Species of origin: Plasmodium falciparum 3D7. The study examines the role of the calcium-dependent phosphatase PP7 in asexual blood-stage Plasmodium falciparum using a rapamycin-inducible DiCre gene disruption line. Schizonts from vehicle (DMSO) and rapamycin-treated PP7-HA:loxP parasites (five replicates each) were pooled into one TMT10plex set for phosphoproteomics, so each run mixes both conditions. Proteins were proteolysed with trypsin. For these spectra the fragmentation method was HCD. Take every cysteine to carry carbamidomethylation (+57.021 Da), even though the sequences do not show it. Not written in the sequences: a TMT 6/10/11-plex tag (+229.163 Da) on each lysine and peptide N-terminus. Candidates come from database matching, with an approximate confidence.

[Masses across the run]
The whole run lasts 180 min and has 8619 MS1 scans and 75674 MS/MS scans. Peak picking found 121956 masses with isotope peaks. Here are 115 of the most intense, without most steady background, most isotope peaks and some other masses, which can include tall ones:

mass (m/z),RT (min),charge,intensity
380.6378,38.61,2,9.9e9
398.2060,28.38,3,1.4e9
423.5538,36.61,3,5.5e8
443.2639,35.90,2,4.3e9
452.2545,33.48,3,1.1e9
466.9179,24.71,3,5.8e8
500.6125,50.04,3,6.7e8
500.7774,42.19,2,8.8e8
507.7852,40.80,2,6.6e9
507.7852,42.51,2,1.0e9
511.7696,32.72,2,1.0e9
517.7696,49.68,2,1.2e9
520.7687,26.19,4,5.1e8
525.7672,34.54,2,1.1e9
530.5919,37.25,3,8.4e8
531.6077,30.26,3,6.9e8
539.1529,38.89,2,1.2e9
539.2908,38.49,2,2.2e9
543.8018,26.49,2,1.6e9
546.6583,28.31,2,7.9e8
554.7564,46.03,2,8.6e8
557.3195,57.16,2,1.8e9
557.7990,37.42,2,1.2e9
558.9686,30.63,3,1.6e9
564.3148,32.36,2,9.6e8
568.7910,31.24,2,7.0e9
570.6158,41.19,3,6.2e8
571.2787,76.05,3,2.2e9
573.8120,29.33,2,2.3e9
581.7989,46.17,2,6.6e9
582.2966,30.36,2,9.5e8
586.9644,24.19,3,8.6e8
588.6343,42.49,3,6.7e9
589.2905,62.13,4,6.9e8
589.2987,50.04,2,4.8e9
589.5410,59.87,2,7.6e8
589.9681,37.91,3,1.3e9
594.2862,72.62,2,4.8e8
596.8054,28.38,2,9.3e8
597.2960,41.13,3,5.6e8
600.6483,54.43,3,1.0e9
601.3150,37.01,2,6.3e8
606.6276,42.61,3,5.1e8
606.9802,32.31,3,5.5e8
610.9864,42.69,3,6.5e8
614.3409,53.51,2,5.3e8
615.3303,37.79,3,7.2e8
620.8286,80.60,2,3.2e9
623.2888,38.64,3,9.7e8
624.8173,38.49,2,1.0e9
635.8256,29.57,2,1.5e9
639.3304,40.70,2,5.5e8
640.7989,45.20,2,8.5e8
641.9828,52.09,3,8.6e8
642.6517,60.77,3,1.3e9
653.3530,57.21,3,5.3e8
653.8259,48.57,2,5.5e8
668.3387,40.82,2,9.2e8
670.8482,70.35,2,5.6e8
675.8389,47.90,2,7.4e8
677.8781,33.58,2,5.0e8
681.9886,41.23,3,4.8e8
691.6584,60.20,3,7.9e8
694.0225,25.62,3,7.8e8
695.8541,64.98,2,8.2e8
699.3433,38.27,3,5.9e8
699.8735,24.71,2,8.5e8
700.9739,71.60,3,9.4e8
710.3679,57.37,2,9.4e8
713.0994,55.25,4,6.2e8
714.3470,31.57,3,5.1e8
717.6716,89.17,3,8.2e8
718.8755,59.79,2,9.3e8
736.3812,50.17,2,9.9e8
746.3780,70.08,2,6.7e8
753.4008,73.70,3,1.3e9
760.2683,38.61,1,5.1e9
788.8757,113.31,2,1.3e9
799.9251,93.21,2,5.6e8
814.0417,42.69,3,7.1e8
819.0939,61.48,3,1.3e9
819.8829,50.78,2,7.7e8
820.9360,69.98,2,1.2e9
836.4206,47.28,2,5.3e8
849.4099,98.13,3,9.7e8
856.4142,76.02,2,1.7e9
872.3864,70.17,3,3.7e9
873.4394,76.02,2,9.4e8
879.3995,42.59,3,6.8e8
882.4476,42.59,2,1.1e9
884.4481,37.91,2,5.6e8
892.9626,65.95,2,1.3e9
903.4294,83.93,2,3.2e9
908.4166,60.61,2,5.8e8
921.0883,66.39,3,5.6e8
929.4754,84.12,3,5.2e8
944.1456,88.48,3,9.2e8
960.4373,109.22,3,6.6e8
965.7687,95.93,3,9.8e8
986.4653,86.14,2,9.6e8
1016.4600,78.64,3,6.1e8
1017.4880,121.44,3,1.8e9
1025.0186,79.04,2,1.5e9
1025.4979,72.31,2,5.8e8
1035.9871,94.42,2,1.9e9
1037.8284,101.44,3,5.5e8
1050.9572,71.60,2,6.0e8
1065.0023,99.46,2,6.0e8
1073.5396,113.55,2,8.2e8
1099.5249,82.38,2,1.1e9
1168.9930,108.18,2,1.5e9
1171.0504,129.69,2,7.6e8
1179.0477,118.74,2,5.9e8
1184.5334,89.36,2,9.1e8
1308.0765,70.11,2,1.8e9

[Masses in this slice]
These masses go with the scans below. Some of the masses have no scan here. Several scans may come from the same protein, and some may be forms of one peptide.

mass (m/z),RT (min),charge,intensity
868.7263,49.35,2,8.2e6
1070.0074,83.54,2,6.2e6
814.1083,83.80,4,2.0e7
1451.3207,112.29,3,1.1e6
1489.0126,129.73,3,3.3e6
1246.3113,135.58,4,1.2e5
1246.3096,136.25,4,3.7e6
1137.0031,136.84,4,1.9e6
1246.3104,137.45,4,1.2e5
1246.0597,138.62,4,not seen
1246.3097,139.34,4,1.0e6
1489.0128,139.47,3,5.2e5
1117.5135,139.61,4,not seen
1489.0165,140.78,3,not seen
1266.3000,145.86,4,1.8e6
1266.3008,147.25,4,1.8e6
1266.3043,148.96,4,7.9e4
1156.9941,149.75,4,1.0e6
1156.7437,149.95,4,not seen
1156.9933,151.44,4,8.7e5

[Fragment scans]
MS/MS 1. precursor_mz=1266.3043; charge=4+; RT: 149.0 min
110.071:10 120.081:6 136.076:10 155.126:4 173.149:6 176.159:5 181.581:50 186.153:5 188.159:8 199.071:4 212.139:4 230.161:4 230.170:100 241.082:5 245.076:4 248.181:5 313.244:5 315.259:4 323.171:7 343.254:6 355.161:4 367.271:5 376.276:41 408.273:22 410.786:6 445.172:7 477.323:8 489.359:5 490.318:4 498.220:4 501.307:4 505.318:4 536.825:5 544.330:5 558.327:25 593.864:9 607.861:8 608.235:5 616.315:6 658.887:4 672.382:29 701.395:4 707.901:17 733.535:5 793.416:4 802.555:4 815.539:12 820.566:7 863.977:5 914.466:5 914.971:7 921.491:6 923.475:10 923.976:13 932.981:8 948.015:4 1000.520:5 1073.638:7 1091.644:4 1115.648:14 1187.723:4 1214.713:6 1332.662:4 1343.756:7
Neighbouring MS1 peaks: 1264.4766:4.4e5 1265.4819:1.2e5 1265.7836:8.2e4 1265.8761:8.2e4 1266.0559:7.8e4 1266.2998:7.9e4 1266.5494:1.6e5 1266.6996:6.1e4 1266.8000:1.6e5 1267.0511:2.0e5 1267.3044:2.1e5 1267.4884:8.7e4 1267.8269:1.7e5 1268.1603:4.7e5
Explained peaks: Imm-F = 120.081, Imm-Y = 136.076, intact tag = 230.170, DE internal = 245.076, a1 = 315.259, b1 = 343.254, y2(2+) = 367.271, y1 = 376.276, b3(2+) = 408.273, y3(2+) = 410.786, b5(2+) = 501.307, b6(2+) = 558.327, b7(2+) = 607.861, b8(2+) = 672.382, y8-98(2+) = 701.395, b9(2+) = 707.901, y2 = 733.535, y3-18 = 802.555, b3 = 815.539, y3 = 820.566, y6-98 = 1091.644, b6 = 1115.648, b7 = 1214.713, b8 = 1343.756
Likeliest peptide: LKDEGNVEALTDDGEEGS(ph)IDEADPY(ph)S(ph)DYFS(ph)SDSKK [very low, 10%] / LKDEGNVEALTDDGEEGS(ph)IDEADPY(ph)S(ph)DYFSS(ph)DSKK [very low, 10%] / LKDEGNVEALT(ph)DDGEEGSIDEADPY(ph)S(ph)DYFS(ph)SDSKK [very low, 5%] / LKDEGNVEALT(ph)DDGEEGS(ph)IDEADPYS(ph)DYFS(ph)SDSKK [very low, 5%]
The fragments leave the site open.

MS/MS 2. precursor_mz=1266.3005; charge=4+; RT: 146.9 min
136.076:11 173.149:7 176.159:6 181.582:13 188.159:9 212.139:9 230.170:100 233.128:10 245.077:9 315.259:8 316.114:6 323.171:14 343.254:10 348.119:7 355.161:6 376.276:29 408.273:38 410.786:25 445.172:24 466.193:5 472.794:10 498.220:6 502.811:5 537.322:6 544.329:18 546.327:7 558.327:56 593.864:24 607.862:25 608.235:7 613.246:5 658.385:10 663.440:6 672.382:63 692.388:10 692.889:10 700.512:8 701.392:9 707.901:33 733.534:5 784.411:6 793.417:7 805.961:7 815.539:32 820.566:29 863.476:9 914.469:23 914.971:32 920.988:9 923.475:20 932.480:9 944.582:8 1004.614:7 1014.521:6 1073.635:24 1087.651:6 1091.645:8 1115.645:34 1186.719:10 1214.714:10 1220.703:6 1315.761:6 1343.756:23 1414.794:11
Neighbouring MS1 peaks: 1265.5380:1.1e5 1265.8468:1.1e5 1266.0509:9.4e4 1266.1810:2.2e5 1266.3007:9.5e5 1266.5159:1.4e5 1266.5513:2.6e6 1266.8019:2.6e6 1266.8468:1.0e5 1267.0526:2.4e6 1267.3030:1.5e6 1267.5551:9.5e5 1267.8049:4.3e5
Explained peaks: Imm-Y = 136.076, intact tag = 230.170, DE internal = 245.077, a1 = 315.259, GEE internal = 316.114, b1 = 343.254, y1 = 376.276, b3(2+) = 408.273, y3(2+) = 410.786, b4(2+) = 472.794, y5-98(2+) = 502.811, y6-98(2+) = 546.327, b6(2+) = 558.327, b7(2+) = 607.862, b8(2+) = 672.382, b2 = 700.512, y8-98(2+) = 701.392, b9(2+) = 707.901, y2 = 733.534, b11-98(2+) = 805.961, b3 = 815.539, y3 = 820.566, b12-98(2+) = 863.476, b13-98(2+) = 920.988, b4 = 944.582, y5-98 = 1004.614, a6 = 1087.651, y6-98 = 1091.645, b6 = 1115.645, a7 = 1186.719, b7 = 1214.714, a8 = 1315.761, b8 = 1343.756, b9 = 1414.794
Likeliest peptide: LKDEGNVEALT(ph)DDGEEGS(ph)IDEADPYS(ph)DYFSS(ph)DSKK [very low, 35%] / LKDEGNVEALT(ph)DDGEEGSIDEADPY(ph)S(ph)DYFSS(ph)DSKK [very low, 30%] / LKDEGNVEALT(ph)DDGEEGS(ph)IDEADPY(ph)SDYFSS(ph)DSKK [very low, 25%]
The fragments leave the site open.

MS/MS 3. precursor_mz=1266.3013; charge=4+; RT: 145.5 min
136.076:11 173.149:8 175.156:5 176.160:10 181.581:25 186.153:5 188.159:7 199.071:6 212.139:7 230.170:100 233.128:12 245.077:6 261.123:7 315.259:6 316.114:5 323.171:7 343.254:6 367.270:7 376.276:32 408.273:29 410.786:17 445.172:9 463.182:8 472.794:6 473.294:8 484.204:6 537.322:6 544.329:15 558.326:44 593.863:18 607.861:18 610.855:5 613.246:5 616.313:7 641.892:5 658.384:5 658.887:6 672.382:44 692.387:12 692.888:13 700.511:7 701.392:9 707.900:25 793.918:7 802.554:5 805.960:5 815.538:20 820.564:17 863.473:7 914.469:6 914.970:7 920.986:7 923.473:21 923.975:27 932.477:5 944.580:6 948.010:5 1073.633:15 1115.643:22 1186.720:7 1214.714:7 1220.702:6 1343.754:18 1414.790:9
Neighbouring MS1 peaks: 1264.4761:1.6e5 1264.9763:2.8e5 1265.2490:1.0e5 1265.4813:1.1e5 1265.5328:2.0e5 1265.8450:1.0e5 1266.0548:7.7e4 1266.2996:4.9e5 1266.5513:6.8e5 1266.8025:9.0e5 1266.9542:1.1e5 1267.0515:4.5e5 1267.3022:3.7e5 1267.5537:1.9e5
Explained peaks: Imm-Y = 136.076, intact tag = 230.170, PY-28 internal = 233.128, DE internal = 245.077, PY internal = 261.123, a1 = 315.259, GEE internal = 316.114, b1 = 343.254, y2(2+) = 367.270, y1 = 376.276, b3(2+) = 408.273, y3(2+) = 410.786, b4(2+) = 472.794, KD internal = 473.294, b6(2+) = 558.326, b7(2+) = 607.861, b8(2+) = 672.382, b2 = 700.511, y8-98(2+) = 701.392, b9(2+) = 707.900, y3-18 = 802.554, b11-98(2+) = 805.960, b3 = 815.538, y3 = 820.564, b12-98(2+) = 863.473, b13-98(2+) = 920.986, b4 = 944.580, b6 = 1115.643, a7 = 1186.720, b7 = 1214.714, b8 = 1343.754, b9 = 1414.790
Likeliest peptide: LKDEGNVEALT(ph)DDGEEGS(ph)IDEADPYS(ph)DYFS(ph)SDSKK [very low, 15%] / LKDEGNVEALT(ph)DDGEEGSIDEADPY(ph)S(ph)DYFS(ph)SDSKK [very low, 10%] / LKDEGNVEALT(ph)DDGEEGS(ph)IDEADPYS(ph)DYFSS(ph)DSKK [very low, 10%] / LKDEGNVEALT(ph)DDGEEGSIDEADPY(ph)S(ph)DYFSS(ph)DSKK [very low, 10%]
The fragments leave the site open.

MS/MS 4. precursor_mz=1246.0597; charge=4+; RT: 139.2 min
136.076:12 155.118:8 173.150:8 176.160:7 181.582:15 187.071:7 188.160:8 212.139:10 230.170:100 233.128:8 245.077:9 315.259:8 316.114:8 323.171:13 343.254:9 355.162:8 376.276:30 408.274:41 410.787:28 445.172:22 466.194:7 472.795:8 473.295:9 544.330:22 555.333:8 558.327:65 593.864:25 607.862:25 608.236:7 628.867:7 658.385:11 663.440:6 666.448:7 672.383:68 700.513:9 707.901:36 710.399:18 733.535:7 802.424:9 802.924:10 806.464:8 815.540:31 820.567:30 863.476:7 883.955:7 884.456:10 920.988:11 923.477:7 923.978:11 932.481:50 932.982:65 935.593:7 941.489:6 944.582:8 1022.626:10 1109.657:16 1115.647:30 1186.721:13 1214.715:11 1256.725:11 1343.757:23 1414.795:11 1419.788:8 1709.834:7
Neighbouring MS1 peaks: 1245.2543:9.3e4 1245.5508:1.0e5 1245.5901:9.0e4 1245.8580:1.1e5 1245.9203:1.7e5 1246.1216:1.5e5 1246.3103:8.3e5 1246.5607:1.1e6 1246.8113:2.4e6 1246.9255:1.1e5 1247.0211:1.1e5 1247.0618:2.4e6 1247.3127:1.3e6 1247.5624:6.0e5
Explained peaks: Imm-Y = 136.076, EG internal = 187.071, intact tag = 230.170, DE internal = 245.077, a1 = 315.259, GEE internal = 316.114, b1 = 343.254, y1 = 376.276, b3(2+) = 408.274, y3(2+) = 410.787, b4(2+) = 472.795, KD internal = 473.295, y6(2+) = 555.333, b6(2+) = 558.327, b7(2+) = 607.862, y7(2+) = 628.867, b8(2+) = 672.383, b2 = 700.513, b9(2+) = 707.901, y8(2+) = 710.399, y2 = 733.535, y10-98(2+) = 802.424, y10-98(2+)+i = 802.924, b3 = 815.540, y3 = 820.567, b12-98(2+) = 863.476, y11-98(2+) = 883.955, y11-98(2+)+i = 884.456, b13-98(2+) = 920.988, y12-98(2+) = 932.481, y12-98(2+)+i = 932.982, y4 = 935.593, b4 = 944.582, y5 = 1022.626, y6 = 1109.657, b6 = 1115.647, a7 = 1186.721, b7 = 1214.715, y7 = 1256.725, b8 = 1343.757, b9 = 1414.795, y8 = 1419.788
Likeliest peptide: LKDEGNVEALT(ph)DDGEEGS(ph)INEADPYS(ph)DYFSSDSKK [very high, 98%]

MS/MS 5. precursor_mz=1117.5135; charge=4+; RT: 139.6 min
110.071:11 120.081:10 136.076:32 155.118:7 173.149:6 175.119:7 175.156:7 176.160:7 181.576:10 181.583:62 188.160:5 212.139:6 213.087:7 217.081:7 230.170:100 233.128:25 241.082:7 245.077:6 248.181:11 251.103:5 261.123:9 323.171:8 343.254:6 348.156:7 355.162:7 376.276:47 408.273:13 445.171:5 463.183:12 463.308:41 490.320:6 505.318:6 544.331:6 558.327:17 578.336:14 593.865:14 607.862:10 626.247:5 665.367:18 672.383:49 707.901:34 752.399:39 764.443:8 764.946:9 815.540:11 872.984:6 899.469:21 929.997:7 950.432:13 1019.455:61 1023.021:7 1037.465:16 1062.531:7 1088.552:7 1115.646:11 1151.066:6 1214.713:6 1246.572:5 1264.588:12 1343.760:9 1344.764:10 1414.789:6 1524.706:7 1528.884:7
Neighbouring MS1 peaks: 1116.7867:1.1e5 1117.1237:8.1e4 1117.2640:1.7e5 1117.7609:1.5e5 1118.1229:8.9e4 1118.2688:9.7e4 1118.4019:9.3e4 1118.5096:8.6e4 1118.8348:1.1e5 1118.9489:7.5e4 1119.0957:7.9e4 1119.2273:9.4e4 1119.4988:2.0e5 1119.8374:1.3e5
Explained peaks: Imm-F = 120.081, Imm-Y = 136.076, DP internal = 213.087, TD internal = 217.081, intact tag = 230.170, PY-28 internal = 233.128, DE internal = 245.077, YS internal = 251.103, PY internal = 261.123, b1 = 343.254, PYS internal = 348.156, y1 = 376.276, b3(2+) = 408.273, DPYS internal = 463.183, y2 = 463.308, b6(2+) = 558.327, y3 = 578.336, b7(2+) = 607.862, PYSDY internal = 626.247, y4 = 665.367, b8(2+) = 672.383, b9(2+) = 707.901, y5 = 752.399, b10(2+) = 764.443, b10(2+)+i = 764.946, b3 = 815.540, y6 = 899.469, b13(2+) = 929.997, b15(2+) = 1023.021, y7 = 1062.531, b6 = 1115.646, b7 = 1214.713, y9-18 = 1246.572, y9 = 1264.588, b8 = 1343.760, b8+i = 1344.764, b9 = 1414.789, y11 = 1524.706
Likeliest peptide: LKDEGNVEALTDDGEEGS(ph)IDEADPYSDYFSSDSK with an M+2 precursor [high, 85%] / LKDEGNVEALTDDGEEGSIDEADPY(ph)SDYFSSDSK with an M+2 precursor [very low, 5%]
The fragments leave the site open.

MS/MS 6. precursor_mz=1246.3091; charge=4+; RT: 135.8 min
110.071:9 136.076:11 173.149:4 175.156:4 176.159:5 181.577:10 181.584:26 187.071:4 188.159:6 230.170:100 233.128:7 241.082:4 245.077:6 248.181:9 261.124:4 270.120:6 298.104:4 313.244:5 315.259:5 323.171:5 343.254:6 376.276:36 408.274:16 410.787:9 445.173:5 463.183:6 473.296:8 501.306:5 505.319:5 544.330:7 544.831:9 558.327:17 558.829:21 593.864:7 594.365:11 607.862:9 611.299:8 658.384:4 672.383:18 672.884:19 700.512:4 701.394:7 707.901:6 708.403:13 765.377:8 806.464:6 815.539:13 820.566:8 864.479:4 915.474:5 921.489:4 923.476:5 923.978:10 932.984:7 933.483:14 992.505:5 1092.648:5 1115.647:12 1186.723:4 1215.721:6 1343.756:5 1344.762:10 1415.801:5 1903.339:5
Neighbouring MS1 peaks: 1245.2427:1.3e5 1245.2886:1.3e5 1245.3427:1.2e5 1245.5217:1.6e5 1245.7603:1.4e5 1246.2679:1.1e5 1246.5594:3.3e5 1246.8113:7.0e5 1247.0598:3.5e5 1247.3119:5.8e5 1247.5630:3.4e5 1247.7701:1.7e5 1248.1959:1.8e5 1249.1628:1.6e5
Explained peaks: Imm-Y = 136.076, intact tag = 230.170, a1 = 315.259, b1 = 343.254, y1 = 376.276, b3(2+) = 408.274, y3(2+) = 410.787, b5(2+) = 501.306, b6(2+) = 558.327, b6(2+)+i = 558.829, b7(2+) = 607.862, b8(2+) = 672.383, b8(2+)+i = 672.884, b2 = 700.512, y8-98(2+) = 701.394, b9(2+) = 707.901, b3 = 815.539, y3 = 820.566, b13-17(2+) = 921.489, b6 = 1115.647, b8 = 1343.756
Likeliest peptide: LKDEGNVEALTDDGEEGS(ph)IDEADPYS(ph)DYFS(ph)SDSKK [very low, 5%] / LKDEGNVEALTDDGEEGS(ph)IDEADPYS(ph)DYFSS(ph)DSKK [very low, 5%] / LKDEGNVEALTDDGEEGS(ph)IDEADPY(ph)SDYFS(ph)SDSKK [very low, 5%] / LKDEGNVEALTDDGEEGSIDEADPY(ph)S(ph)DYFS(ph)SDSKK [very low, 5%]
The fragments leave the site open.

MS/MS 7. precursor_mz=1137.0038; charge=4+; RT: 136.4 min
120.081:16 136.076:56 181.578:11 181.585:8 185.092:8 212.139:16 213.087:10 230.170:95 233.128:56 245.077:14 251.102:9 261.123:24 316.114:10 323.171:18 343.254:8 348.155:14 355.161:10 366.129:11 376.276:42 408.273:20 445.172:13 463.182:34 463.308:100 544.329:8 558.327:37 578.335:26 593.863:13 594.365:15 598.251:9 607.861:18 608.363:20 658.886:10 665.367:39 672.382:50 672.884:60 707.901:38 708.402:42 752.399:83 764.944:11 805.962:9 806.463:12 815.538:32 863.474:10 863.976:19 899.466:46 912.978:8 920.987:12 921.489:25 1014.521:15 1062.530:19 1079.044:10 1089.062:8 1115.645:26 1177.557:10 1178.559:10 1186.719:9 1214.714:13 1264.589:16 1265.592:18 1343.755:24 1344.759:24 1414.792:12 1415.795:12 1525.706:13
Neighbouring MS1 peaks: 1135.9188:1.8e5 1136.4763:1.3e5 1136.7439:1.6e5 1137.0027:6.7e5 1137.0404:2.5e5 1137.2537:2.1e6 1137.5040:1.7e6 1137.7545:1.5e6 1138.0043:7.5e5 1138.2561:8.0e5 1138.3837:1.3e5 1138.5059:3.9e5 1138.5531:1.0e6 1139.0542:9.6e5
Explained peaks: Imm-F = 120.081, Imm-Y = 136.076, DP-28 internal = 185.092, DP internal = 213.087, intact tag = 230.170, PY-28 internal = 233.128, DE internal = 245.077, YS internal = 251.102, PY internal = 261.123, GEE internal = 316.114, b1 = 343.254, PYS internal = 348.155, YSD internal = 366.129, y1 = 376.276, b3(2+) = 408.273, DPYS internal = 463.182, y2 = 463.308, b6(2+) = 558.327, y3 = 578.335, b7(2+) = 607.861, b7(2+)+i = 608.363, y4 = 665.367, b8(2+) = 672.382, b8(2+)+i = 672.884, b9(2+) = 707.901, b9(2+)+i = 708.402, y5 = 752.399, b11-98(2+) = 805.962, b11-98(2+)+i = 806.463, b3 = 815.538, b12-98(2+) = 863.474, b12-98(2+)+i = 863.976, y6 = 899.466, b13-98(2+) = 920.987, b13-98(2+)+i = 921.489, y7 = 1062.530, b6 = 1115.645, y8 = 1177.557, y8+i = 1178.559, a7 = 1186.719, b7 = 1214.714, y9 = 1264.589, y9+i = 1265.592, b8 = 1343.755, b8+i = 1344.759, b9 = 1414.792, b9+i = 1415.795
Likeliest peptide: LKDEGNVEALT(ph)DDGEEGS(ph)IDEADPYSDYFSSDSK [low, 60%] / LKDEGNVEALT(ph)DDGEEGSIDEADPY(ph)SDYFSSDSK [very low, 35%]
The fragments leave the site open.

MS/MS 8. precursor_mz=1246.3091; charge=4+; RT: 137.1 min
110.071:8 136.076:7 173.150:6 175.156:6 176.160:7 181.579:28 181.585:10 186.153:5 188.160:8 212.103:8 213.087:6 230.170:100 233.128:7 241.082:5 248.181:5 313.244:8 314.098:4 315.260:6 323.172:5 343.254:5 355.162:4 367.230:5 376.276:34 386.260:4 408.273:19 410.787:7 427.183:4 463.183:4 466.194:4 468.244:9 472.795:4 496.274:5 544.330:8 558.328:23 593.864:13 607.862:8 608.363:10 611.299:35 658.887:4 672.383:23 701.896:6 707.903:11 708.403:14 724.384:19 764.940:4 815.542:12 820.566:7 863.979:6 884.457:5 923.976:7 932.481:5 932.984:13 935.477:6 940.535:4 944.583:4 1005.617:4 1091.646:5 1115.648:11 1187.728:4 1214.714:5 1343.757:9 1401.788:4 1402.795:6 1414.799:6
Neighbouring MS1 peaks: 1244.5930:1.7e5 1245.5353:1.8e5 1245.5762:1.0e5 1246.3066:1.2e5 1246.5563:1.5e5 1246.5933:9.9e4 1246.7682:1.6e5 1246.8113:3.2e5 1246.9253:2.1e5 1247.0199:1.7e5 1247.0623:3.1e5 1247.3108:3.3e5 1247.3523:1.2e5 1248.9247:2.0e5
Explained peaks: Imm-Y = 136.076, intact tag = 230.170, a1 = 315.260, b1 = 343.254, y1 = 376.276, b3(2+) = 408.273, y3(2+) = 410.787, DPYS internal = 463.183, b4(2+) = 472.795, b6(2+) = 558.328, b7(2+) = 607.862, b7(2+)+i = 608.363, b8(2+) = 672.383, b9(2+) = 707.903, b9(2+)+i = 708.403, b3 = 815.542, y3 = 820.566, y12-98(2+) = 932.481, b4 = 944.583, y6-98 = 1091.646, b6 = 1115.648, b7 = 1214.714, b8 = 1343.757, y8-98 = 1401.788, y8-98+i = 1402.795, b9 = 1414.799
Likeliest peptide: LKDEGNVEALT(ph)DDGEEGS(ph)IDEADPYSDYFS(ph)SDSKK [very low, 25%] / LKDEGNVEALT(ph)DDGEEGS(ph)IDEADPYSDYFSS(ph)DSKK [very low, 25%]
The fragments leave the site open.

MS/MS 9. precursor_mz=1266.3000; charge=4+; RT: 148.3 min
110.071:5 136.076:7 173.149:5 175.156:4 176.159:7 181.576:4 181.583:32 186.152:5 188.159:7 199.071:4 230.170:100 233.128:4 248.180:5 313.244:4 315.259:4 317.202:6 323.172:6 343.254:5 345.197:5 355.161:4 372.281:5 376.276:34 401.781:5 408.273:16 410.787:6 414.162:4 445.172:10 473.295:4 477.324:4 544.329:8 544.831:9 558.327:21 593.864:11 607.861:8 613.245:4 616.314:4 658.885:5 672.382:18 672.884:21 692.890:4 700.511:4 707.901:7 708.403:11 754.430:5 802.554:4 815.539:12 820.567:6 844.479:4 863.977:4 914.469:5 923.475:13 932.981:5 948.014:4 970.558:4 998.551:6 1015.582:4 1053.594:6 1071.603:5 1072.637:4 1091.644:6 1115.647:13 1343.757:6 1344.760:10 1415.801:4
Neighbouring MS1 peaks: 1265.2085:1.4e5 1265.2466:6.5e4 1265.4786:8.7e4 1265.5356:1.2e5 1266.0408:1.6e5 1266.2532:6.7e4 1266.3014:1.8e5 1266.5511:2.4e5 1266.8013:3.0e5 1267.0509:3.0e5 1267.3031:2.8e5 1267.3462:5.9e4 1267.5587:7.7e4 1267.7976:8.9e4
Explained peaks: -
Likeliest peptide: unknown

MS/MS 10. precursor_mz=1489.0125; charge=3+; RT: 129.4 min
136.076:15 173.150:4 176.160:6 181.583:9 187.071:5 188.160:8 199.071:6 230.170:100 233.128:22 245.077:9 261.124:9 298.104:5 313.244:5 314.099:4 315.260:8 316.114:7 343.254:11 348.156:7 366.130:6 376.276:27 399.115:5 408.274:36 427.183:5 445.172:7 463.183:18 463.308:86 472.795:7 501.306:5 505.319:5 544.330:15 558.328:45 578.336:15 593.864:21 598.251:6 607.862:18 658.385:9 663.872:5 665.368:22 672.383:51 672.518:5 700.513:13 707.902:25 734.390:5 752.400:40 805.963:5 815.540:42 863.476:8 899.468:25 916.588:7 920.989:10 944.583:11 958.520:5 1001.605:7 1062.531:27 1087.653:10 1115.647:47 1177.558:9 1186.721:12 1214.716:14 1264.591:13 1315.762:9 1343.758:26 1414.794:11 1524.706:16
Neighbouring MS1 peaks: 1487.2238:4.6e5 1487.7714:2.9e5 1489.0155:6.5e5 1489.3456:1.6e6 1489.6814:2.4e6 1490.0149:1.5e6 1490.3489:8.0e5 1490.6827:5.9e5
Explained peaks: Imm-Y = 136.076, EG internal = 187.071, intact tag = 230.170, PY-28 internal = 233.128, DE internal = 245.077, PY internal = 261.124, GEE-18 internal = 298.104, a1 = 315.260, GEE internal = 316.114, b1 = 343.254, PYS internal = 348.156, YSD internal = 366.130, y1 = 376.276, b3(2+) = 408.274, DPYS internal = 463.183, y2 = 463.308, b4(2+) = 472.795, b5(2+) = 501.306, b6(2+) = 558.328, y3 = 578.336, b7(2+) = 607.862, b8-17(2+) = 663.872, y4 = 665.368, b8(2+) = 672.383, a2 = 672.518, b2 = 700.513, b9(2+) = 707.902, y5-18 = 734.390, y5 = 752.400, b11-98(2+) = 805.963, b3 = 815.540, b12-98(2+) = 863.476, y6 = 899.468, a4 = 916.588, b13-98(2+) = 920.989, b4 = 944.583, b5 = 1001.605, y7 = 1062.531, a6 = 1087.653, b6 = 1115.647, y8 = 1177.558, a7 = 1186.721, b7 = 1214.716, y9 = 1264.591, a8 = 1315.762, b8 = 1343.758, b9 = 1414.794, y11 = 1524.706
Likeliest peptide: LKDEGNVEALT(ph)DDGEEGSIDEADPYSDYFSSDSK [very high, 99%]

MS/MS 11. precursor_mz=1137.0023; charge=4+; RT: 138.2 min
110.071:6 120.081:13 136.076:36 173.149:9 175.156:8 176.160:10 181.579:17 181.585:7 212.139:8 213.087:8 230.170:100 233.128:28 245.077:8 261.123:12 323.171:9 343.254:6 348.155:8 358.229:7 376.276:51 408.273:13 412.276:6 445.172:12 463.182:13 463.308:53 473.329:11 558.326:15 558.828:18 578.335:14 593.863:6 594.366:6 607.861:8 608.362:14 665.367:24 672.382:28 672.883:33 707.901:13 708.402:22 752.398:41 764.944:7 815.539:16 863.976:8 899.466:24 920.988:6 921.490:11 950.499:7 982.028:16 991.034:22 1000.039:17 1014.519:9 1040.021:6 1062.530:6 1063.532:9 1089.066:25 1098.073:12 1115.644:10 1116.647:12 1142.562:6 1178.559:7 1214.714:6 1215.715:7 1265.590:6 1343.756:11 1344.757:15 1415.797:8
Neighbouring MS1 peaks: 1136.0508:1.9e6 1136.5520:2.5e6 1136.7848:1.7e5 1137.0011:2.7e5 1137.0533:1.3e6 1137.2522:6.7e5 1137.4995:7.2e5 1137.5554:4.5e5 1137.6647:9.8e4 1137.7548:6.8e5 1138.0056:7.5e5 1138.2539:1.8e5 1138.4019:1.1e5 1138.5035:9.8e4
Explained peaks: Imm-F = 120.081, Imm-Y = 136.076, intact tag = 230.170, b1 = 343.254, PYS internal = 348.155, y1 = 376.276, b3(2+) = 408.273, DPYS internal = 463.182, y2 = 463.308, b6(2+) = 558.326, b6(2+)+i = 558.828, y3 = 578.335, b7(2+) = 607.861, y4 = 665.367, b8(2+) = 672.382, b8(2+)+i = 672.883, b9(2+) = 707.901, b9(2+)+i = 708.402, y5 = 752.398, b3 = 815.539, y6 = 899.466, b13-98(2+) = 920.988, b13-98(2+)+i = 921.490, y7 = 1062.530, b6 = 1115.644, b6+i = 1116.647, b7 = 1214.714, b7+i = 1215.715, b8 = 1343.756, b8+i = 1344.757
Likeliest peptide: LKDEGNVEALT(ph)DDGEEGS(ph)IDEADPYSDYFSSDSK [very low, 30%] / LKDEGNVEALT(ph)DDGEEGSIDEADPY(ph)SDYFSSDSK [very low, 25%] / LKDEGNVEALT(ph)DDGEEGSIDEADPYS(ph)DYFSSDSK [very low, 25%]
The fragments leave the site open.

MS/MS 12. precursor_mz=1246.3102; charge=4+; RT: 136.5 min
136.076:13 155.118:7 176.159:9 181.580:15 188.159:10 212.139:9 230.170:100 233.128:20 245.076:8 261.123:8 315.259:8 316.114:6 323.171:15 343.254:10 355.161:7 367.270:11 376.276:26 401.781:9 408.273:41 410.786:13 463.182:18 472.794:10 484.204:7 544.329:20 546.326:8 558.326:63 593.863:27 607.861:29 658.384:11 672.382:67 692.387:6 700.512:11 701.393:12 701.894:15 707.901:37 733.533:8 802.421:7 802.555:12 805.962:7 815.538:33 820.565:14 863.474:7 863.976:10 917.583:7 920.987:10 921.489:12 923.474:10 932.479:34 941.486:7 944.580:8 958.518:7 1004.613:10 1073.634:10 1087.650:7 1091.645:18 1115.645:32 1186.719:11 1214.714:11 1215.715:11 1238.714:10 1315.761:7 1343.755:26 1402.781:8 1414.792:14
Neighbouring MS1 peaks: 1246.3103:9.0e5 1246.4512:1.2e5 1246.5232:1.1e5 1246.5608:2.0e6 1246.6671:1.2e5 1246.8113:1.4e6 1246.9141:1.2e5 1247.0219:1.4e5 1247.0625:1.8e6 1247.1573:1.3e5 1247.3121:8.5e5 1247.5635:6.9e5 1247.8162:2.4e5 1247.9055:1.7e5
Compared with scan 10, the neutral mass is about 517.20 Da heavier. Shared peaks include scan 10's b6(2+), b7, b7(2+), b8, b8(2+), b9, b9(2+) and y1.
Explained peaks: Imm-Y = 136.076, intact tag = 230.170, PY-28 internal = 233.128, DE internal = 245.076, PY internal = 261.123, a1 = 315.259, GEE internal = 316.114, b1 = 343.254, y2(2+) = 367.270, y1 = 376.276, y3-18(2+) = 401.781, b3(2+) = 408.273, y3(2+) = 410.786, DPYS internal = 463.182, b4(2+) = 472.794, y6-98(2+) = 546.326, b6(2+) = 558.326, b7(2+) = 607.861, b8(2+) = 672.382, b2 = 700.512, y8-98(2+) = 701.393, y8-98(2+)+i = 701.894, b9(2+) = 707.901, y2 = 733.533, y10-98(2+) = 802.421, y3-18 = 802.555, b11-98(2+) = 805.962, b3 = 815.538, y3 = 820.565, b12-98(2+) = 863.474, b12-98(2+)+i = 863.976, y4-18 = 917.583, b13-98(2+) = 920.987, b13-98(2+)+i = 921.489, y12-98(2+) = 932.479, b4 = 944.580, y5-98 = 1004.613, a6 = 1087.650, y6-98 = 1091.645, b6 = 1115.645, a7 = 1186.719, b7 = 1214.714, b7+i = 1215.715, y7-98 = 1238.714, a8 = 1315.761, b8 = 1343.755, b9 = 1414.792
Likeliest peptide: LKDEGNVEALT(ph)DDGEEGS(ph)IDEADPYSDYFSS(ph)DSKK [low, 50%] / LKDEGNVEALT(ph)DDGEEGS(ph)IDEADPYSDYFSSDS(ph)KK [very low, 30%] / LKDEGNVEALT(ph)DDGEEGS(ph)IDEADPYSDYFS(ph)SDSKK [very low, 10%]
The fragments leave the site open.

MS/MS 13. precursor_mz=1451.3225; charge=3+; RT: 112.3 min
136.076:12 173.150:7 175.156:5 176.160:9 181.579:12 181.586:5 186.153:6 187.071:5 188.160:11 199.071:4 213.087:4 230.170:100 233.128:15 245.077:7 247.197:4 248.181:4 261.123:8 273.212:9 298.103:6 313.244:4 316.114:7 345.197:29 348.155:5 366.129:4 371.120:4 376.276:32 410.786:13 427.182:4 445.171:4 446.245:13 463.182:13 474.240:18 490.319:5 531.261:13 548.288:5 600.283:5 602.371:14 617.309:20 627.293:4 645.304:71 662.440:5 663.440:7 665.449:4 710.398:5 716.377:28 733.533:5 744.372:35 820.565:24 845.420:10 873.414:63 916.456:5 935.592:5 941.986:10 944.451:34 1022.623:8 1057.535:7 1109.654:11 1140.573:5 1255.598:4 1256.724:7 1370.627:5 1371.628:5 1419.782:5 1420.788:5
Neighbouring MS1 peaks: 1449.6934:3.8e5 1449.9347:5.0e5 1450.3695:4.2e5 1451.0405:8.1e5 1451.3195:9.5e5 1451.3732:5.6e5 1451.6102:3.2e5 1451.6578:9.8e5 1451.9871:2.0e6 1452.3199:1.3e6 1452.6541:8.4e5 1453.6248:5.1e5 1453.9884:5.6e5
Explained peaks: Imm-Y = 136.076, EG internal = 187.071, DP internal = 213.087, intact tag = 230.170, PY-28 internal = 233.128, DE internal = 245.077, PY internal = 261.123, GEE-18 internal = 298.103, GEE internal = 316.114, b1 = 345.197, PYS internal = 348.155, YSD internal = 366.129, y1 = 376.276, y3(2+) = 410.786, a2 = 446.245, DPYS internal = 463.182, b2 = 474.240, b3 = 531.261, a4 = 617.309, b4-18 = 627.293, b4 = 645.304, y8(2+) = 710.398, a5 = 716.377, y2 = 733.533, b5 = 744.372, y3 = 820.565, a6 = 845.420, b6 = 873.414, a7 = 916.456, y4 = 935.592, b7 = 944.451, y5 = 1022.623, b8 = 1057.535, y6 = 1109.654, b9-98 = 1140.573, b10-98 = 1255.598, y7 = 1256.724, b11-98 = 1370.627, b11-98+i = 1371.628, y8 = 1419.782, y8+i = 1420.788
Likeliest peptide: DEGNVEALT(ph)DDGEEGSIDEADPYSDYFSSDSKK [moderate, 65%] / DEGNVEALTDDGEEGSIDEADPYS(ph)DYFSSDSKK [very low, 10%] / DEGNVEALTDDGEEGS(ph)IDEADPYSDYFSSDSKK [very low, 10%] / DEGNVEALTDDGEEGS(ph)INEADPYSDYFSSDSKK with an M+1 precursor [very low, 5%]

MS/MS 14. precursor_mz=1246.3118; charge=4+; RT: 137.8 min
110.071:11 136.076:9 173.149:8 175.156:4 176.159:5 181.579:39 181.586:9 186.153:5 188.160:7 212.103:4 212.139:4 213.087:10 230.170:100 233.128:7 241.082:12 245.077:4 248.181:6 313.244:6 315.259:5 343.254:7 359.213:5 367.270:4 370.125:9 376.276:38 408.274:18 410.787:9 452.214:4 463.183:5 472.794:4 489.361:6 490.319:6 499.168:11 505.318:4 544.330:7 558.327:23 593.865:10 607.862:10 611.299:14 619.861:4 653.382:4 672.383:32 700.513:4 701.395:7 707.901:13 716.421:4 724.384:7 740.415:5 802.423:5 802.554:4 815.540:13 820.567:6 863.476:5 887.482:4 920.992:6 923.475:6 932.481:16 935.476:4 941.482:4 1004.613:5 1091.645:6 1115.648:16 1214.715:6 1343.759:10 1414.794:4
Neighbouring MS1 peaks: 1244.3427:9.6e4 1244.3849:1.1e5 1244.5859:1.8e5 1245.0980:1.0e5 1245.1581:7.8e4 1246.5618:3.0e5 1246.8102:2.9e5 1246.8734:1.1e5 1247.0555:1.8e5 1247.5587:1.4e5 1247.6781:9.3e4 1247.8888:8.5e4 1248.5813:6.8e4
Against scan 10, the neutral mass is about 517.20 Da heavier. Shared peaks include that scan's b6(2+), b7, b7(2+), b8, b8(2+), b9, b9(2+) and y1.
Explained peaks: Imm-Y = 136.076, DP internal = 213.087, intact tag = 230.170, DE internal = 245.077, a1 = 315.259, b1 = 343.254, y2(2+) = 367.270, y1 = 376.276, b3(2+) = 408.274, y3(2+) = 410.787, DPYS internal = 463.183, b4(2+) = 472.794, b6(2+) = 558.327, b7(2+) = 607.862, y7-98(2+) = 619.861, b8(2+) = 672.383, b2 = 700.513, y8-98(2+) = 701.395, b9(2+) = 707.901, y10-98(2+) = 802.423, y3-18 = 802.554, b3 = 815.540, y3 = 820.567, b12-98(2+) = 863.476, b13-98(2+) = 920.992, y12-98(2+) = 932.481, y5-98 = 1004.613, y6-98 = 1091.645, b6 = 1115.648, b7 = 1214.715, b8 = 1343.759, b9 = 1414.794
Likeliest peptide: LKDEGNVEALT(ph)DDGEEGS(ph)IDEADPYSDYFSS(ph)DSKK [moderate, 75%] / LKDEGNVEALT(ph)DDGEEGS(ph)IDEADPYSDYFS(ph)SDSKK [very low, 20%]
The fragments leave the site open.

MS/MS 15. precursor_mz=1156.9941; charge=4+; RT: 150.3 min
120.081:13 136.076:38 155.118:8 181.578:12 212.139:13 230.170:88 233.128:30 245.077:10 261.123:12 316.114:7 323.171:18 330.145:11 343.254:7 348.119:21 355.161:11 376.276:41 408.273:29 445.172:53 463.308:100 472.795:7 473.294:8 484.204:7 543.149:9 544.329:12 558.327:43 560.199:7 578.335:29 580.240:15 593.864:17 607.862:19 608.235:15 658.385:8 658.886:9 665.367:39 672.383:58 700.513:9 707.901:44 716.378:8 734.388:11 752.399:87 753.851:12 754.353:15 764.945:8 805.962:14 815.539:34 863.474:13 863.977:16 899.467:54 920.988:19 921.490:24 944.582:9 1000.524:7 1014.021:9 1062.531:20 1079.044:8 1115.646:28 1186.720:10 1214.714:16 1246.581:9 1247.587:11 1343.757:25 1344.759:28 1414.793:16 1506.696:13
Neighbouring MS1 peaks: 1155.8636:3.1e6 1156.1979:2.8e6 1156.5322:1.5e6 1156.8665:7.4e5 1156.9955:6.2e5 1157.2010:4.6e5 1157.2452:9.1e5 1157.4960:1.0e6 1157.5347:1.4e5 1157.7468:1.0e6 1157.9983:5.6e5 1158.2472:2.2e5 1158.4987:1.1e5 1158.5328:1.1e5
Compared with scan 10, the neutral mass is about 159.93 Da heavier. The peaks in common include that scan's b9(2+), y1, y2, y3, y4, y5, y6 and y7.
Explained peaks: Imm-F = 120.081, Imm-Y = 136.076, intact tag = 230.170, PY-28 internal = 233.128, DE internal = 245.077, PY internal = 261.123, GEE internal = 316.114, b1 = 343.254, y1 = 376.276, b3(2+) = 408.273, y2 = 463.308, b4(2+) = 472.795, KD internal = 473.294, DPYS(ph) internal = 543.149, b6(2+) = 558.327, y3 = 578.335, b7(2+) = 607.862, y4 = 665.367, b8(2+) = 672.383, b2 = 700.513, b9(2+) = 707.901, y5-18 = 734.388, y5 = 752.399, y11-98(2+) = 753.851, y11-98(2+)+i = 754.353, b11-98(2+) = 805.962, b3 = 815.539, b12-98(2+) = 863.474, b12-98(2+)+i = 863.977, y6 = 899.467, b13-98(2+) = 920.988, b13-98(2+)+i = 921.490, b4 = 944.582, b15-98(2+) = 1014.021, y7 = 1062.531, b6 = 1115.646, a7 = 1186.720, b7 = 1214.714, y9-98 = 1246.581, y9-98+i = 1247.587, b8 = 1343.757, b8+i = 1344.759, b9 = 1414.793, y11-98 = 1506.696
Likeliest peptide: LKDEGNVEALT(ph)DDGEEGS(ph)IDEADPYS(ph)DYFSSDSK [very high, 98%]

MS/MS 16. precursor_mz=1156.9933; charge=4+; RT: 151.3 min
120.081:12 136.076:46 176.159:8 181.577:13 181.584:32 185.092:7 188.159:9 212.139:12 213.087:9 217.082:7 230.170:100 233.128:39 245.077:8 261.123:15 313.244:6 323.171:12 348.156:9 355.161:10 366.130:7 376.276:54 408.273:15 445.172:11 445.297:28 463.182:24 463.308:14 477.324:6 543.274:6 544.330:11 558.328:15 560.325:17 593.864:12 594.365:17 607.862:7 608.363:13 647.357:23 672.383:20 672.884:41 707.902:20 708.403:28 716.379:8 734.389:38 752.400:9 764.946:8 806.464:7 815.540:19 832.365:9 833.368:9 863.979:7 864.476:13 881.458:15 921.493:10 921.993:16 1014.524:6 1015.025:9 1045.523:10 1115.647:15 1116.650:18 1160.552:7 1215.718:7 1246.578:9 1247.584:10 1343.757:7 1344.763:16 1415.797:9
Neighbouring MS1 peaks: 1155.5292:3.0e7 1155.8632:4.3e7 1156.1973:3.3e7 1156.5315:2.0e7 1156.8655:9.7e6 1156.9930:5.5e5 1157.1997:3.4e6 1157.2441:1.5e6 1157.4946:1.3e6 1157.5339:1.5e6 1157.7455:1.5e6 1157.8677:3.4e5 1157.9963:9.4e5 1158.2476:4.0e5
Explained peaks: Imm-F = 120.081, Imm-Y = 136.076, intact tag = 230.170, PYS internal = 348.156, YSD internal = 366.130, y1 = 376.276, b3(2+) = 408.273, y2-98 = 445.297, DPYS internal = 463.182, y2 = 543.274, b6(2+) = 558.328, y3-98 = 560.325, b7(2+) = 607.862, y4-98 = 647.357, b8(2+) = 672.383, b9(2+) = 707.902, b9(2+)+i = 708.403, y5-98 = 734.389, b3 = 815.540, y5 = 832.365, y5+i = 833.368, y6-98 = 881.458, b6 = 1115.647, b6+i = 1116.650, y9-98 = 1246.578, y9-98+i = 1247.584, b8 = 1343.757
Likeliest peptide: LKDEGNVEALT(ph)DDGEEGS(ph)IDEADPYSDYFSSDS(ph)K [very low, 35%] / LKDEGNVEALTDDGEEGS(ph)IDEADPY(ph)SDYFSSDS(ph)K [very low, 20%] / LKDEGNVEALT(ph)DDGEEGSIDEADPY(ph)SDYFSSDS(ph)K [very low, 15%]
The fragments leave the site open.

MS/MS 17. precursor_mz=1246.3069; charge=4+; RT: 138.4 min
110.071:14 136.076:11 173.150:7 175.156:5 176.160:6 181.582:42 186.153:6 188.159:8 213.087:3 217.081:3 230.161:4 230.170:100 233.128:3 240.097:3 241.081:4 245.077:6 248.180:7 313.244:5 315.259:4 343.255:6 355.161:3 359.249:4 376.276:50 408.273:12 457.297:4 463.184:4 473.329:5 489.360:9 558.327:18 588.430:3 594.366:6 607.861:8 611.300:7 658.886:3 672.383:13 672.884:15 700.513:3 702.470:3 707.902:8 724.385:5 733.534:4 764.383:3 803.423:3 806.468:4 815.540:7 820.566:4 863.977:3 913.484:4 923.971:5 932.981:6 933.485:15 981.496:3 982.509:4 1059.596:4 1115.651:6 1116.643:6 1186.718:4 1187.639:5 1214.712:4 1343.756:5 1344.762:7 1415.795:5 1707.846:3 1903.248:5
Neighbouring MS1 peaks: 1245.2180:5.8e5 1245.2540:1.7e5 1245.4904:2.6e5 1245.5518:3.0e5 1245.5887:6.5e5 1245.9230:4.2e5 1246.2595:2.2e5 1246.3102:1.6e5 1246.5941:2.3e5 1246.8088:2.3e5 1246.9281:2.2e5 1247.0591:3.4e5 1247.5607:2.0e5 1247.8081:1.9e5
Explained peaks: -
Likeliest peptide: no confident match

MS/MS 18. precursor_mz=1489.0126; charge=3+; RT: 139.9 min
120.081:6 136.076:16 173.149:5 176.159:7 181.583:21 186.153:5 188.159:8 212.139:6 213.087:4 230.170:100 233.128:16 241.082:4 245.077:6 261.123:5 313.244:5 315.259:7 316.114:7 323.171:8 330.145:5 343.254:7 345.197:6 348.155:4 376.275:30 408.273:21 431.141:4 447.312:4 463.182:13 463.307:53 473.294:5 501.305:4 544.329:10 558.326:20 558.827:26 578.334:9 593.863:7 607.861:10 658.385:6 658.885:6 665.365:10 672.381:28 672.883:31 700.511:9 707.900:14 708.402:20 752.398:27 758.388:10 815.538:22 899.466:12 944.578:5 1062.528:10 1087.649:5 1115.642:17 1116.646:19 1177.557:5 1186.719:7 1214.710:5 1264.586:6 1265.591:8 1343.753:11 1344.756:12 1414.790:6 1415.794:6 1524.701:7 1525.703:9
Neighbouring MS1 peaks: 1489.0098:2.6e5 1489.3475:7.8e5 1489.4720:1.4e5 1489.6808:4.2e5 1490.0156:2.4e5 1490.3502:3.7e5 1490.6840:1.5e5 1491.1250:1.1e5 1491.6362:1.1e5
Same precursor as scan 10, but 11 min later. A modification may sit on another residue here, which would move the fragments between the two sites. Shared peaks include that scan's y3, y4, y5, y6, y7, y8, y9 and y11.
Explained peaks: Imm-F = 120.081, Imm-Y = 136.076, DP internal = 213.087, intact tag = 230.170, PY-28 internal = 233.128, DE internal = 245.077, PY internal = 261.123, a1 = 315.259, GEE internal = 316.114, PYS-18 internal = 330.145, b1 = 343.254, PYS internal = 348.155, y1 = 376.275, b3(2+) = 408.273, DGEE internal = 431.141, DPYS internal = 463.182, y2 = 463.307, KD internal = 473.294, b5(2+) = 501.305, b6(2+) = 558.326, b6(2+)+i = 558.827, y3 = 578.334, b7(2+) = 607.861, y4 = 665.365, b8(2+) = 672.381, b8(2+)+i = 672.883, b2 = 700.511, b9(2+) = 707.900, b9(2+)+i = 708.402, y5 = 752.398, b3 = 815.538, y6 = 899.466, b4 = 944.578, y7 = 1062.528, a6 = 1087.649, b6 = 1115.642, b6+i = 1116.646, y8 = 1177.557, a7 = 1186.719, b7 = 1214.710, y9 = 1264.586, y9+i = 1265.591, b8 = 1343.753, b8+i = 1344.756, b9 = 1414.790, b9+i = 1415.794, y11 = 1524.701, y11+i = 1525.703
Likeliest peptide: LKDEGNVEALTDDGEEGS(ph)IDEADPYSDYFSSDSK [low, 50%] / LKDEGNVEALT(ph)DDGEEGSIDEADPYSDYFSSDSK [low, 45%]
The fragments leave the site open.

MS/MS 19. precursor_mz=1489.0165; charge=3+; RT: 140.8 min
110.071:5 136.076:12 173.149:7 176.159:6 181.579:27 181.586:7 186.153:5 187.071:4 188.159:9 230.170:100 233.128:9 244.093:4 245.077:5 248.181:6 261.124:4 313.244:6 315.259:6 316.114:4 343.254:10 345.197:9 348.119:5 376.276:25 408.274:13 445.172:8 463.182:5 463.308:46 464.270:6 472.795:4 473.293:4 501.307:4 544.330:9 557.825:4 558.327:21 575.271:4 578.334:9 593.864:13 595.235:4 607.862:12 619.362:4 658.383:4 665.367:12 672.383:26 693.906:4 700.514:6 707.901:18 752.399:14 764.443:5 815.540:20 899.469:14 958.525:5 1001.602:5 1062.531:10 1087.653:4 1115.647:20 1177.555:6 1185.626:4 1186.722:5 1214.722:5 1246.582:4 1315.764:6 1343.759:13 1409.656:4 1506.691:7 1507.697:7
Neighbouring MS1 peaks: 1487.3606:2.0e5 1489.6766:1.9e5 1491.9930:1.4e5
The same precursor as scan 10, but 11 min later. A modification may sit on another residue here, which would move the fragments between the two sites. Shared peaks include that scan's y1, y2, y3, y4, y5, y6, y7 and y8.
Explained peaks: Imm-Y = 136.076, EG internal = 187.071, intact tag = 230.170, PY-28 internal = 233.128, DE internal = 245.077, PY internal = 261.124, a1 = 315.259, GEE internal = 316.114, b1 = 343.254, y1 = 376.276, b3(2+) = 408.274, y2 = 463.308, b4(2+) = 472.795, KD internal = 473.293, b5(2+) = 501.307, b6(2+) = 558.327, y3 = 578.334, b7(2+) = 607.862, y4 = 665.367, b8(2+) = 672.383, b2 = 700.514, b9(2+) = 707.901, y5 = 752.399, b10(2+) = 764.443, b3 = 815.540, y6 = 899.469, b5 = 1001.602, y7 = 1062.531, a6 = 1087.653, b6 = 1115.647, y8 = 1177.555, a7 = 1186.722, b7 = 1214.722, y9-98 = 1246.582, a8 = 1315.764, b8 = 1343.759, y11-98 = 1506.691, y11-98+i = 1507.697
Likeliest peptide: LKDEGNVEALTDDGEEGSIDEADPYS(ph)DYFSSDSK [high, 95%]

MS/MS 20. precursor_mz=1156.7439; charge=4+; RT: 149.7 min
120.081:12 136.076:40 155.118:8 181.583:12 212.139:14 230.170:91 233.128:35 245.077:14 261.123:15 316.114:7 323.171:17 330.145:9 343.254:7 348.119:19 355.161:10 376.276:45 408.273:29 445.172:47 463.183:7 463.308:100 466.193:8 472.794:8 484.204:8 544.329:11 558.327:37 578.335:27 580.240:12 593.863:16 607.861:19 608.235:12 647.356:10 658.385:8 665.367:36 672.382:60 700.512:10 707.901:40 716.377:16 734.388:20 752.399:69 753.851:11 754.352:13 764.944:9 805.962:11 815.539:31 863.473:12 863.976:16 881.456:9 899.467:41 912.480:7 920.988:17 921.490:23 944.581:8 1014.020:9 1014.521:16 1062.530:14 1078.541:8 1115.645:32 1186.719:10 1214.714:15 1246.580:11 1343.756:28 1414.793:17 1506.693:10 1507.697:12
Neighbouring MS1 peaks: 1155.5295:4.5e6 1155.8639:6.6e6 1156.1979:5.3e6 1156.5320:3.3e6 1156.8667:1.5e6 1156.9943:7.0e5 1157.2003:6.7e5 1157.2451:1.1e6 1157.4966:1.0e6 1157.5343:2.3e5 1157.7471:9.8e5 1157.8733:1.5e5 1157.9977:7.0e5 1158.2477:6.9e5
Against scan 4, the neutral mass is about 357.26 Da lighter. The peaks in common include that scan's b6(2+), b7, b7(2+), b8, b8(2+), b9, b9(2+) and y1. Shifted by that mass: that scan's y3 to 463.308 (y2 here), y4 to 578.335 (y3 here), y5 to 665.367 (y4 here), y6 to 752.399 (y5 here), y7 to 899.467 (y6 here).
Explained peaks: Imm-F = 120.081, Imm-Y = 136.076, intact tag = 230.170, PY-28 internal = 233.128, DE internal = 245.077, PY internal = 261.123, GEE internal = 316.114, b1 = 343.254, y1 = 376.276, b3(2+) = 408.273, y2 = 463.308, b4(2+) = 472.794, b6(2+) = 558.327, y3 = 578.335, b7(2+) = 607.861, y4-18 = 647.356, y4 = 665.367, b8(2+) = 672.382, b2 = 700.512, b9(2+) = 707.901, y5-18 = 734.388, y5 = 752.399, y11-98(2+) = 753.851, y11-98(2+)+i = 754.352, b11-98(2+) = 805.962, b3 = 815.539, b12-98(2+) = 863.473, b12-98(2+)+i = 863.976, y6-18 = 881.456, y6 = 899.467, b13-98(2+) = 920.988, b13-98(2+)+i = 921.490, b4 = 944.581, b15-98(2+) = 1014.020, b15-98(2+)+i = 1014.521, y7 = 1062.530, b16-98(2+) = 1078.541, b6 = 1115.645, a7 = 1186.719, b7 = 1214.714, y9-98 = 1246.580, b8 = 1343.756, b9 = 1414.793, y11-98 = 1506.693, y11-98+i = 1507.697
Likeliest peptide: LKDEGNVEALT(ph)DDGEEGS(ph)INEADPYS(ph)DYFSSDSK [high, 95%]

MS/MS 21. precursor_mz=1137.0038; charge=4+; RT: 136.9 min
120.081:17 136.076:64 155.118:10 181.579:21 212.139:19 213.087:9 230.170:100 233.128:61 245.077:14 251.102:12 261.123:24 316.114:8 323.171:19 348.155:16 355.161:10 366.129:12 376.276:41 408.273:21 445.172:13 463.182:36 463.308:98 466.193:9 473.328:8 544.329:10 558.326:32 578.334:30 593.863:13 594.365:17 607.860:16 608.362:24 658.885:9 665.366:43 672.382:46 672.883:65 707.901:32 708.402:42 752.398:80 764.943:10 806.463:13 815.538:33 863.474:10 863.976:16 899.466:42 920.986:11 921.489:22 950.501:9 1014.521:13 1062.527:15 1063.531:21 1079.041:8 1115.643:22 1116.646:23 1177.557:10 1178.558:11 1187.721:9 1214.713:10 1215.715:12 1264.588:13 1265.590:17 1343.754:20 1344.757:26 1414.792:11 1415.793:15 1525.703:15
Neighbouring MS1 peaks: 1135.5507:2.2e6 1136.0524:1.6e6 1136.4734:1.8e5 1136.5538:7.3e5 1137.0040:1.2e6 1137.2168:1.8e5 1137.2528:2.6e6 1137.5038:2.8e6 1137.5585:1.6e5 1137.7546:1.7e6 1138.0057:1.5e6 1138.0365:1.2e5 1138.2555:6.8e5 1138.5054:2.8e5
Compared with scan 19, the neutral mass is about 79.96 Da heavier. Recurring here: that scan's y1, y2, y3, y4, y5, y6, y7 and y8.
Explained peaks: Imm-F = 120.081, Imm-Y = 136.076, DP internal = 213.087, intact tag = 230.170, PY-28 internal = 233.128, DE internal = 245.077, YS internal = 251.102, PY internal = 261.123, GEE internal = 316.114, PYS internal = 348.155, YSD internal = 366.129, y1 = 376.276, b3(2+) = 408.273, DPYS internal = 463.182, y2 = 463.308, b6(2+) = 558.326, y3 = 578.334, b7(2+) = 607.860, b7(2+)+i = 608.362, y4 = 665.366, b8(2+) = 672.382, b8(2+)+i = 672.883, b9(2+) = 707.901, b9(2+)+i = 708.402, y5 = 752.398, b3 = 815.538, b12-98(2+) = 863.474, b12-98(2+)+i = 863.976, y6 = 899.466, b13-98(2+) = 920.986, b13-98(2+)+i = 921.489, y7 = 1062.527, b6 = 1115.643, b6+i = 1116.646, y8 = 1177.557, y8+i = 1178.558, b7 = 1214.713, b7+i = 1215.715, y9 = 1264.588, y9+i = 1265.590, b8 = 1343.754, b8+i = 1344.757, b9 = 1414.792, b9+i = 1415.793
Likeliest peptide: LKDEGNVEALT(ph)DDGEEGS(ph)IDEADPYSDYFSSDSK [low, 55%] / LKDEGNVEALT(ph)DDGEEGSIDEADPY(ph)SDYFSSDSK [very low, 30%]
The fragments leave the site open.

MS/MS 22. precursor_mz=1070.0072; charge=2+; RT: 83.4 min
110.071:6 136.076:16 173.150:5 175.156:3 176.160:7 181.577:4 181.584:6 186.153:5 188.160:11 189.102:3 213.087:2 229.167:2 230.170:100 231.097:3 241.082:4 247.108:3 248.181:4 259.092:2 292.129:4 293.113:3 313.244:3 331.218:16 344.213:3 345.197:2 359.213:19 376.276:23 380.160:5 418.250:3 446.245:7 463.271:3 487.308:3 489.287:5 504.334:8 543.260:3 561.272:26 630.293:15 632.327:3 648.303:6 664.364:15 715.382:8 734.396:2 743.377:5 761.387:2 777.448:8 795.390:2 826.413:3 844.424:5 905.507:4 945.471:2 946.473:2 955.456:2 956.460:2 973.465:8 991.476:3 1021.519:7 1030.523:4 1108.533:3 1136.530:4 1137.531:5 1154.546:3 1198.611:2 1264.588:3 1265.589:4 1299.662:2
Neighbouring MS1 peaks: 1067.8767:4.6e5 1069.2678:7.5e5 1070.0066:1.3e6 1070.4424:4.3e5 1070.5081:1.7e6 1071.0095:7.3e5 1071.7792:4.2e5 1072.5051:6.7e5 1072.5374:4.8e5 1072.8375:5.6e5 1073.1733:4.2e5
Explained peaks: Imm-Y = 136.076, intact tag = 230.170, YQ internal = 292.129, EY internal = 293.113, a1 = 331.218, b1 = 359.213, y1 = 376.276, a2 = 418.250, b2 = 446.245, y2-17 = 487.308, y2 = 504.334, b3-18 = 543.260, b3 = 561.272, b4-18 = 630.293, b4 = 648.303, y3 = 664.364, b5-18 = 743.377, b5 = 761.387, y4 = 777.448, b6-98 = 844.424, y5 = 905.507, b7-98 = 973.465, b8-98 = 1136.530, b8-98+i = 1137.531, b9-98 = 1264.588, b9-98+i = 1265.589
Likeliest peptide: ESDSLT(ph)EYQLCQK [high, 95%]

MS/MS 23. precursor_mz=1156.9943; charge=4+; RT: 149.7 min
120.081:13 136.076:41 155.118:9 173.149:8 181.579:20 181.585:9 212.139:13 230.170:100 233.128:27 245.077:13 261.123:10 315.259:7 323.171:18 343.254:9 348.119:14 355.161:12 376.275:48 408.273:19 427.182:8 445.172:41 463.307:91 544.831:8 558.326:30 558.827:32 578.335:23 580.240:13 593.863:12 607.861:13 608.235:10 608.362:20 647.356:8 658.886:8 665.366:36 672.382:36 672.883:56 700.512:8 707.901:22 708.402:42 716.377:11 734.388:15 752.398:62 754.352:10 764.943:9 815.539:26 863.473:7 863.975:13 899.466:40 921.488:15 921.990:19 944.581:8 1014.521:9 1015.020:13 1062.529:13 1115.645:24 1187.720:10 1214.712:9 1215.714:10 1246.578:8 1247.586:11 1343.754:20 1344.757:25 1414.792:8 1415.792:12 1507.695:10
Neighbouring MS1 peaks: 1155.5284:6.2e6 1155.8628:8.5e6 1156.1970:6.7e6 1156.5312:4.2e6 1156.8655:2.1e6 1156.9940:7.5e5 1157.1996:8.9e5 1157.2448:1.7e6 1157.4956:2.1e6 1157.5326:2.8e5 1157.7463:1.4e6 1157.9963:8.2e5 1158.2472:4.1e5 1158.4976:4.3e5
Same precursor as scan 15. Recurring here: that scan's b9(2+), y1, y2, y3, y4, y5, y6 and y7.
Explained peaks: Imm-F = 120.081, Imm-Y = 136.076, intact tag = 230.170, PY-28 internal = 233.128, DE internal = 245.077, PY internal = 261.123, a1 = 315.259, b1 = 343.254, y1 = 376.275, b3(2+) = 408.273, y2 = 463.307, b6(2+) = 558.326, b6(2+)+i = 558.827, y3 = 578.335, b7(2+) = 607.861, y4-18 = 647.356, y4 = 665.366, b8(2+) = 672.382, b8(2+)+i = 672.883, b2 = 700.512, b9(2+) = 707.901, y5-18 = 734.388, y5 = 752.398, b3 = 815.539, b12-98(2+) = 863.473, b12-98(2+)+i = 863.975, y6 = 899.466, b4 = 944.581, y7 = 1062.529, b6 = 1115.645, b7 = 1214.712, b7+i = 1215.714, y9-98 = 1246.578, y9-98+i = 1247.586, b8 = 1343.754, b8+i = 1344.757, b9 = 1414.792, b9+i = 1415.792
Likeliest peptide: LKDEGNVEALT(ph)DDGEEGS(ph)IDEADPYS(ph)DYFSSDSK [low, 50%] / LKDEGNVEALT(ph)DDGEEGSIDEADPY(ph)S(ph)DYFSSDSK [very low, 30%] / LKDEGNVEALT(ph)DDGEEGS(ph)IDEADPY(ph)SDYFSSDSK [very low, 10%] / LKDEGNVEALTDDGEEGS(ph)IDEADPY(ph)S(ph)DYFSSDSK [very low, 5%]
The fragments leave the site open.

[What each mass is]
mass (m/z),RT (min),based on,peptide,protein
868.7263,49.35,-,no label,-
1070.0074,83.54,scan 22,ESDSLT(ph)EYQLCQK,P-type Ca(2+) transporter (Q76NN8)
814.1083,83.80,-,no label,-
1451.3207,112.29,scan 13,DEGNVEALT(ph)DDGEEGSIDEADPYSDYFSSDSKK (site uncertain),P-type Ca(2+) transporter (Q76NN8)
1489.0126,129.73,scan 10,LKDEGNVEALT(ph)DDGEEGSIDEADPYSDYFSSDSK,P-type Ca(2+) transporter (Q76NN8)
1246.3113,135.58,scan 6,LKDEGNVEALTDDGEEGS(ph)IDEADPYS(ph)DYFS(ph)SDSKK (only a guess),"P-type Ca(2+) transporter (Q76NN8), if the peptide is right"
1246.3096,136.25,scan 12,LKDEGNVEALT(ph)DDGEEGS(ph)IDEADPYSDYFSS(ph)DSKK (site uncertain),P-type Ca(2+) transporter (Q76NN8)
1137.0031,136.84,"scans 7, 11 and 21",LKDEGNVEALT(ph)DDGEEGS(ph)IDEADPYSDYFSSDSK (site uncertain),P-type Ca(2+) transporter (Q76NN8)
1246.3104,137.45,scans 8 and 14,LKDEGNVEALT(ph)DDGEEGS(ph)IDEADPYSDYFSS(ph)DSKK (site uncertain),P-type Ca(2+) transporter (Q76NN8)
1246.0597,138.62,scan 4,LKDEGNVEALT(ph)DDGEEGS(ph)INEADPYS(ph)DYFSSDSKK,a variant or close relative of P-type Ca(2+) transporter (Q76NN8)
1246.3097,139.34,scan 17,no label,-
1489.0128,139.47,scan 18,LKDEGNVEALTDDGEEGS(ph)IDEADPYSDYFSSDSK (site uncertain),P-type Ca(2+) transporter (Q76NN8)
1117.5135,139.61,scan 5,LKDEGNVEALTDDGEEGS(ph)IDEADPYSDYFSSDSK with an M+2 precursor (site uncertain),P-type Ca(2+) transporter (Q76NN8)
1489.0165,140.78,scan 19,LKDEGNVEALTDDGEEGSIDEADPYS(ph)DYFSSDSK,P-type Ca(2+) transporter (Q76NN8)
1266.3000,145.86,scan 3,LKDEGNVEALT(ph)DDGEEGS(ph)IDEADPYS(ph)DYFS(ph)SDSKK (only a guess),"P-type Ca(2+) transporter (Q76NN8), if the peptide is right"
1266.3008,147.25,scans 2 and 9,LKDEGNVEALT(ph)DDGEEGS(ph)IDEADPYS(ph)DYFSS(ph)DSKK (site uncertain),P-type Ca(2+) transporter (Q76NN8)
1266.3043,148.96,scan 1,LKDEGNVEALTDDGEEGS(ph)IDEADPY(ph)S(ph)DYFS(ph)SDSKK (only a guess),"P-type Ca(2+) transporter (Q76NN8), if the peptide is right"
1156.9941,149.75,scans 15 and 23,LKDEGNVEALT(ph)DDGEEGS(ph)IDEADPYS(ph)DYFSSDSK,P-type Ca(2+) transporter (Q76NN8)
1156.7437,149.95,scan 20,LKDEGNVEALT(ph)DDGEEGS(ph)INEADPYS(ph)DYFSSDSK,a variant or close relative of P-type Ca(2+) transporter (Q76NN8)
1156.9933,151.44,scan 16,LKDEGNVEALT(ph)DDGEEGS(ph)IDEADPYSDYFSSDS(ph)K (only a guess),"P-type Ca(2+) transporter (Q76NN8), if the peptide is right"

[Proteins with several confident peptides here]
- Scans 2, 4, 5, 7, 10, 12, 13, 14, 15, 18, 19, 20, 21, 22 and 23: 6 peptides of P-type Ca(2+) transporter (PF3D7_0106300, Q76NN8) or of its close relatives. Scans 1, 3, 6, 8, 11 and 16 may belong here too.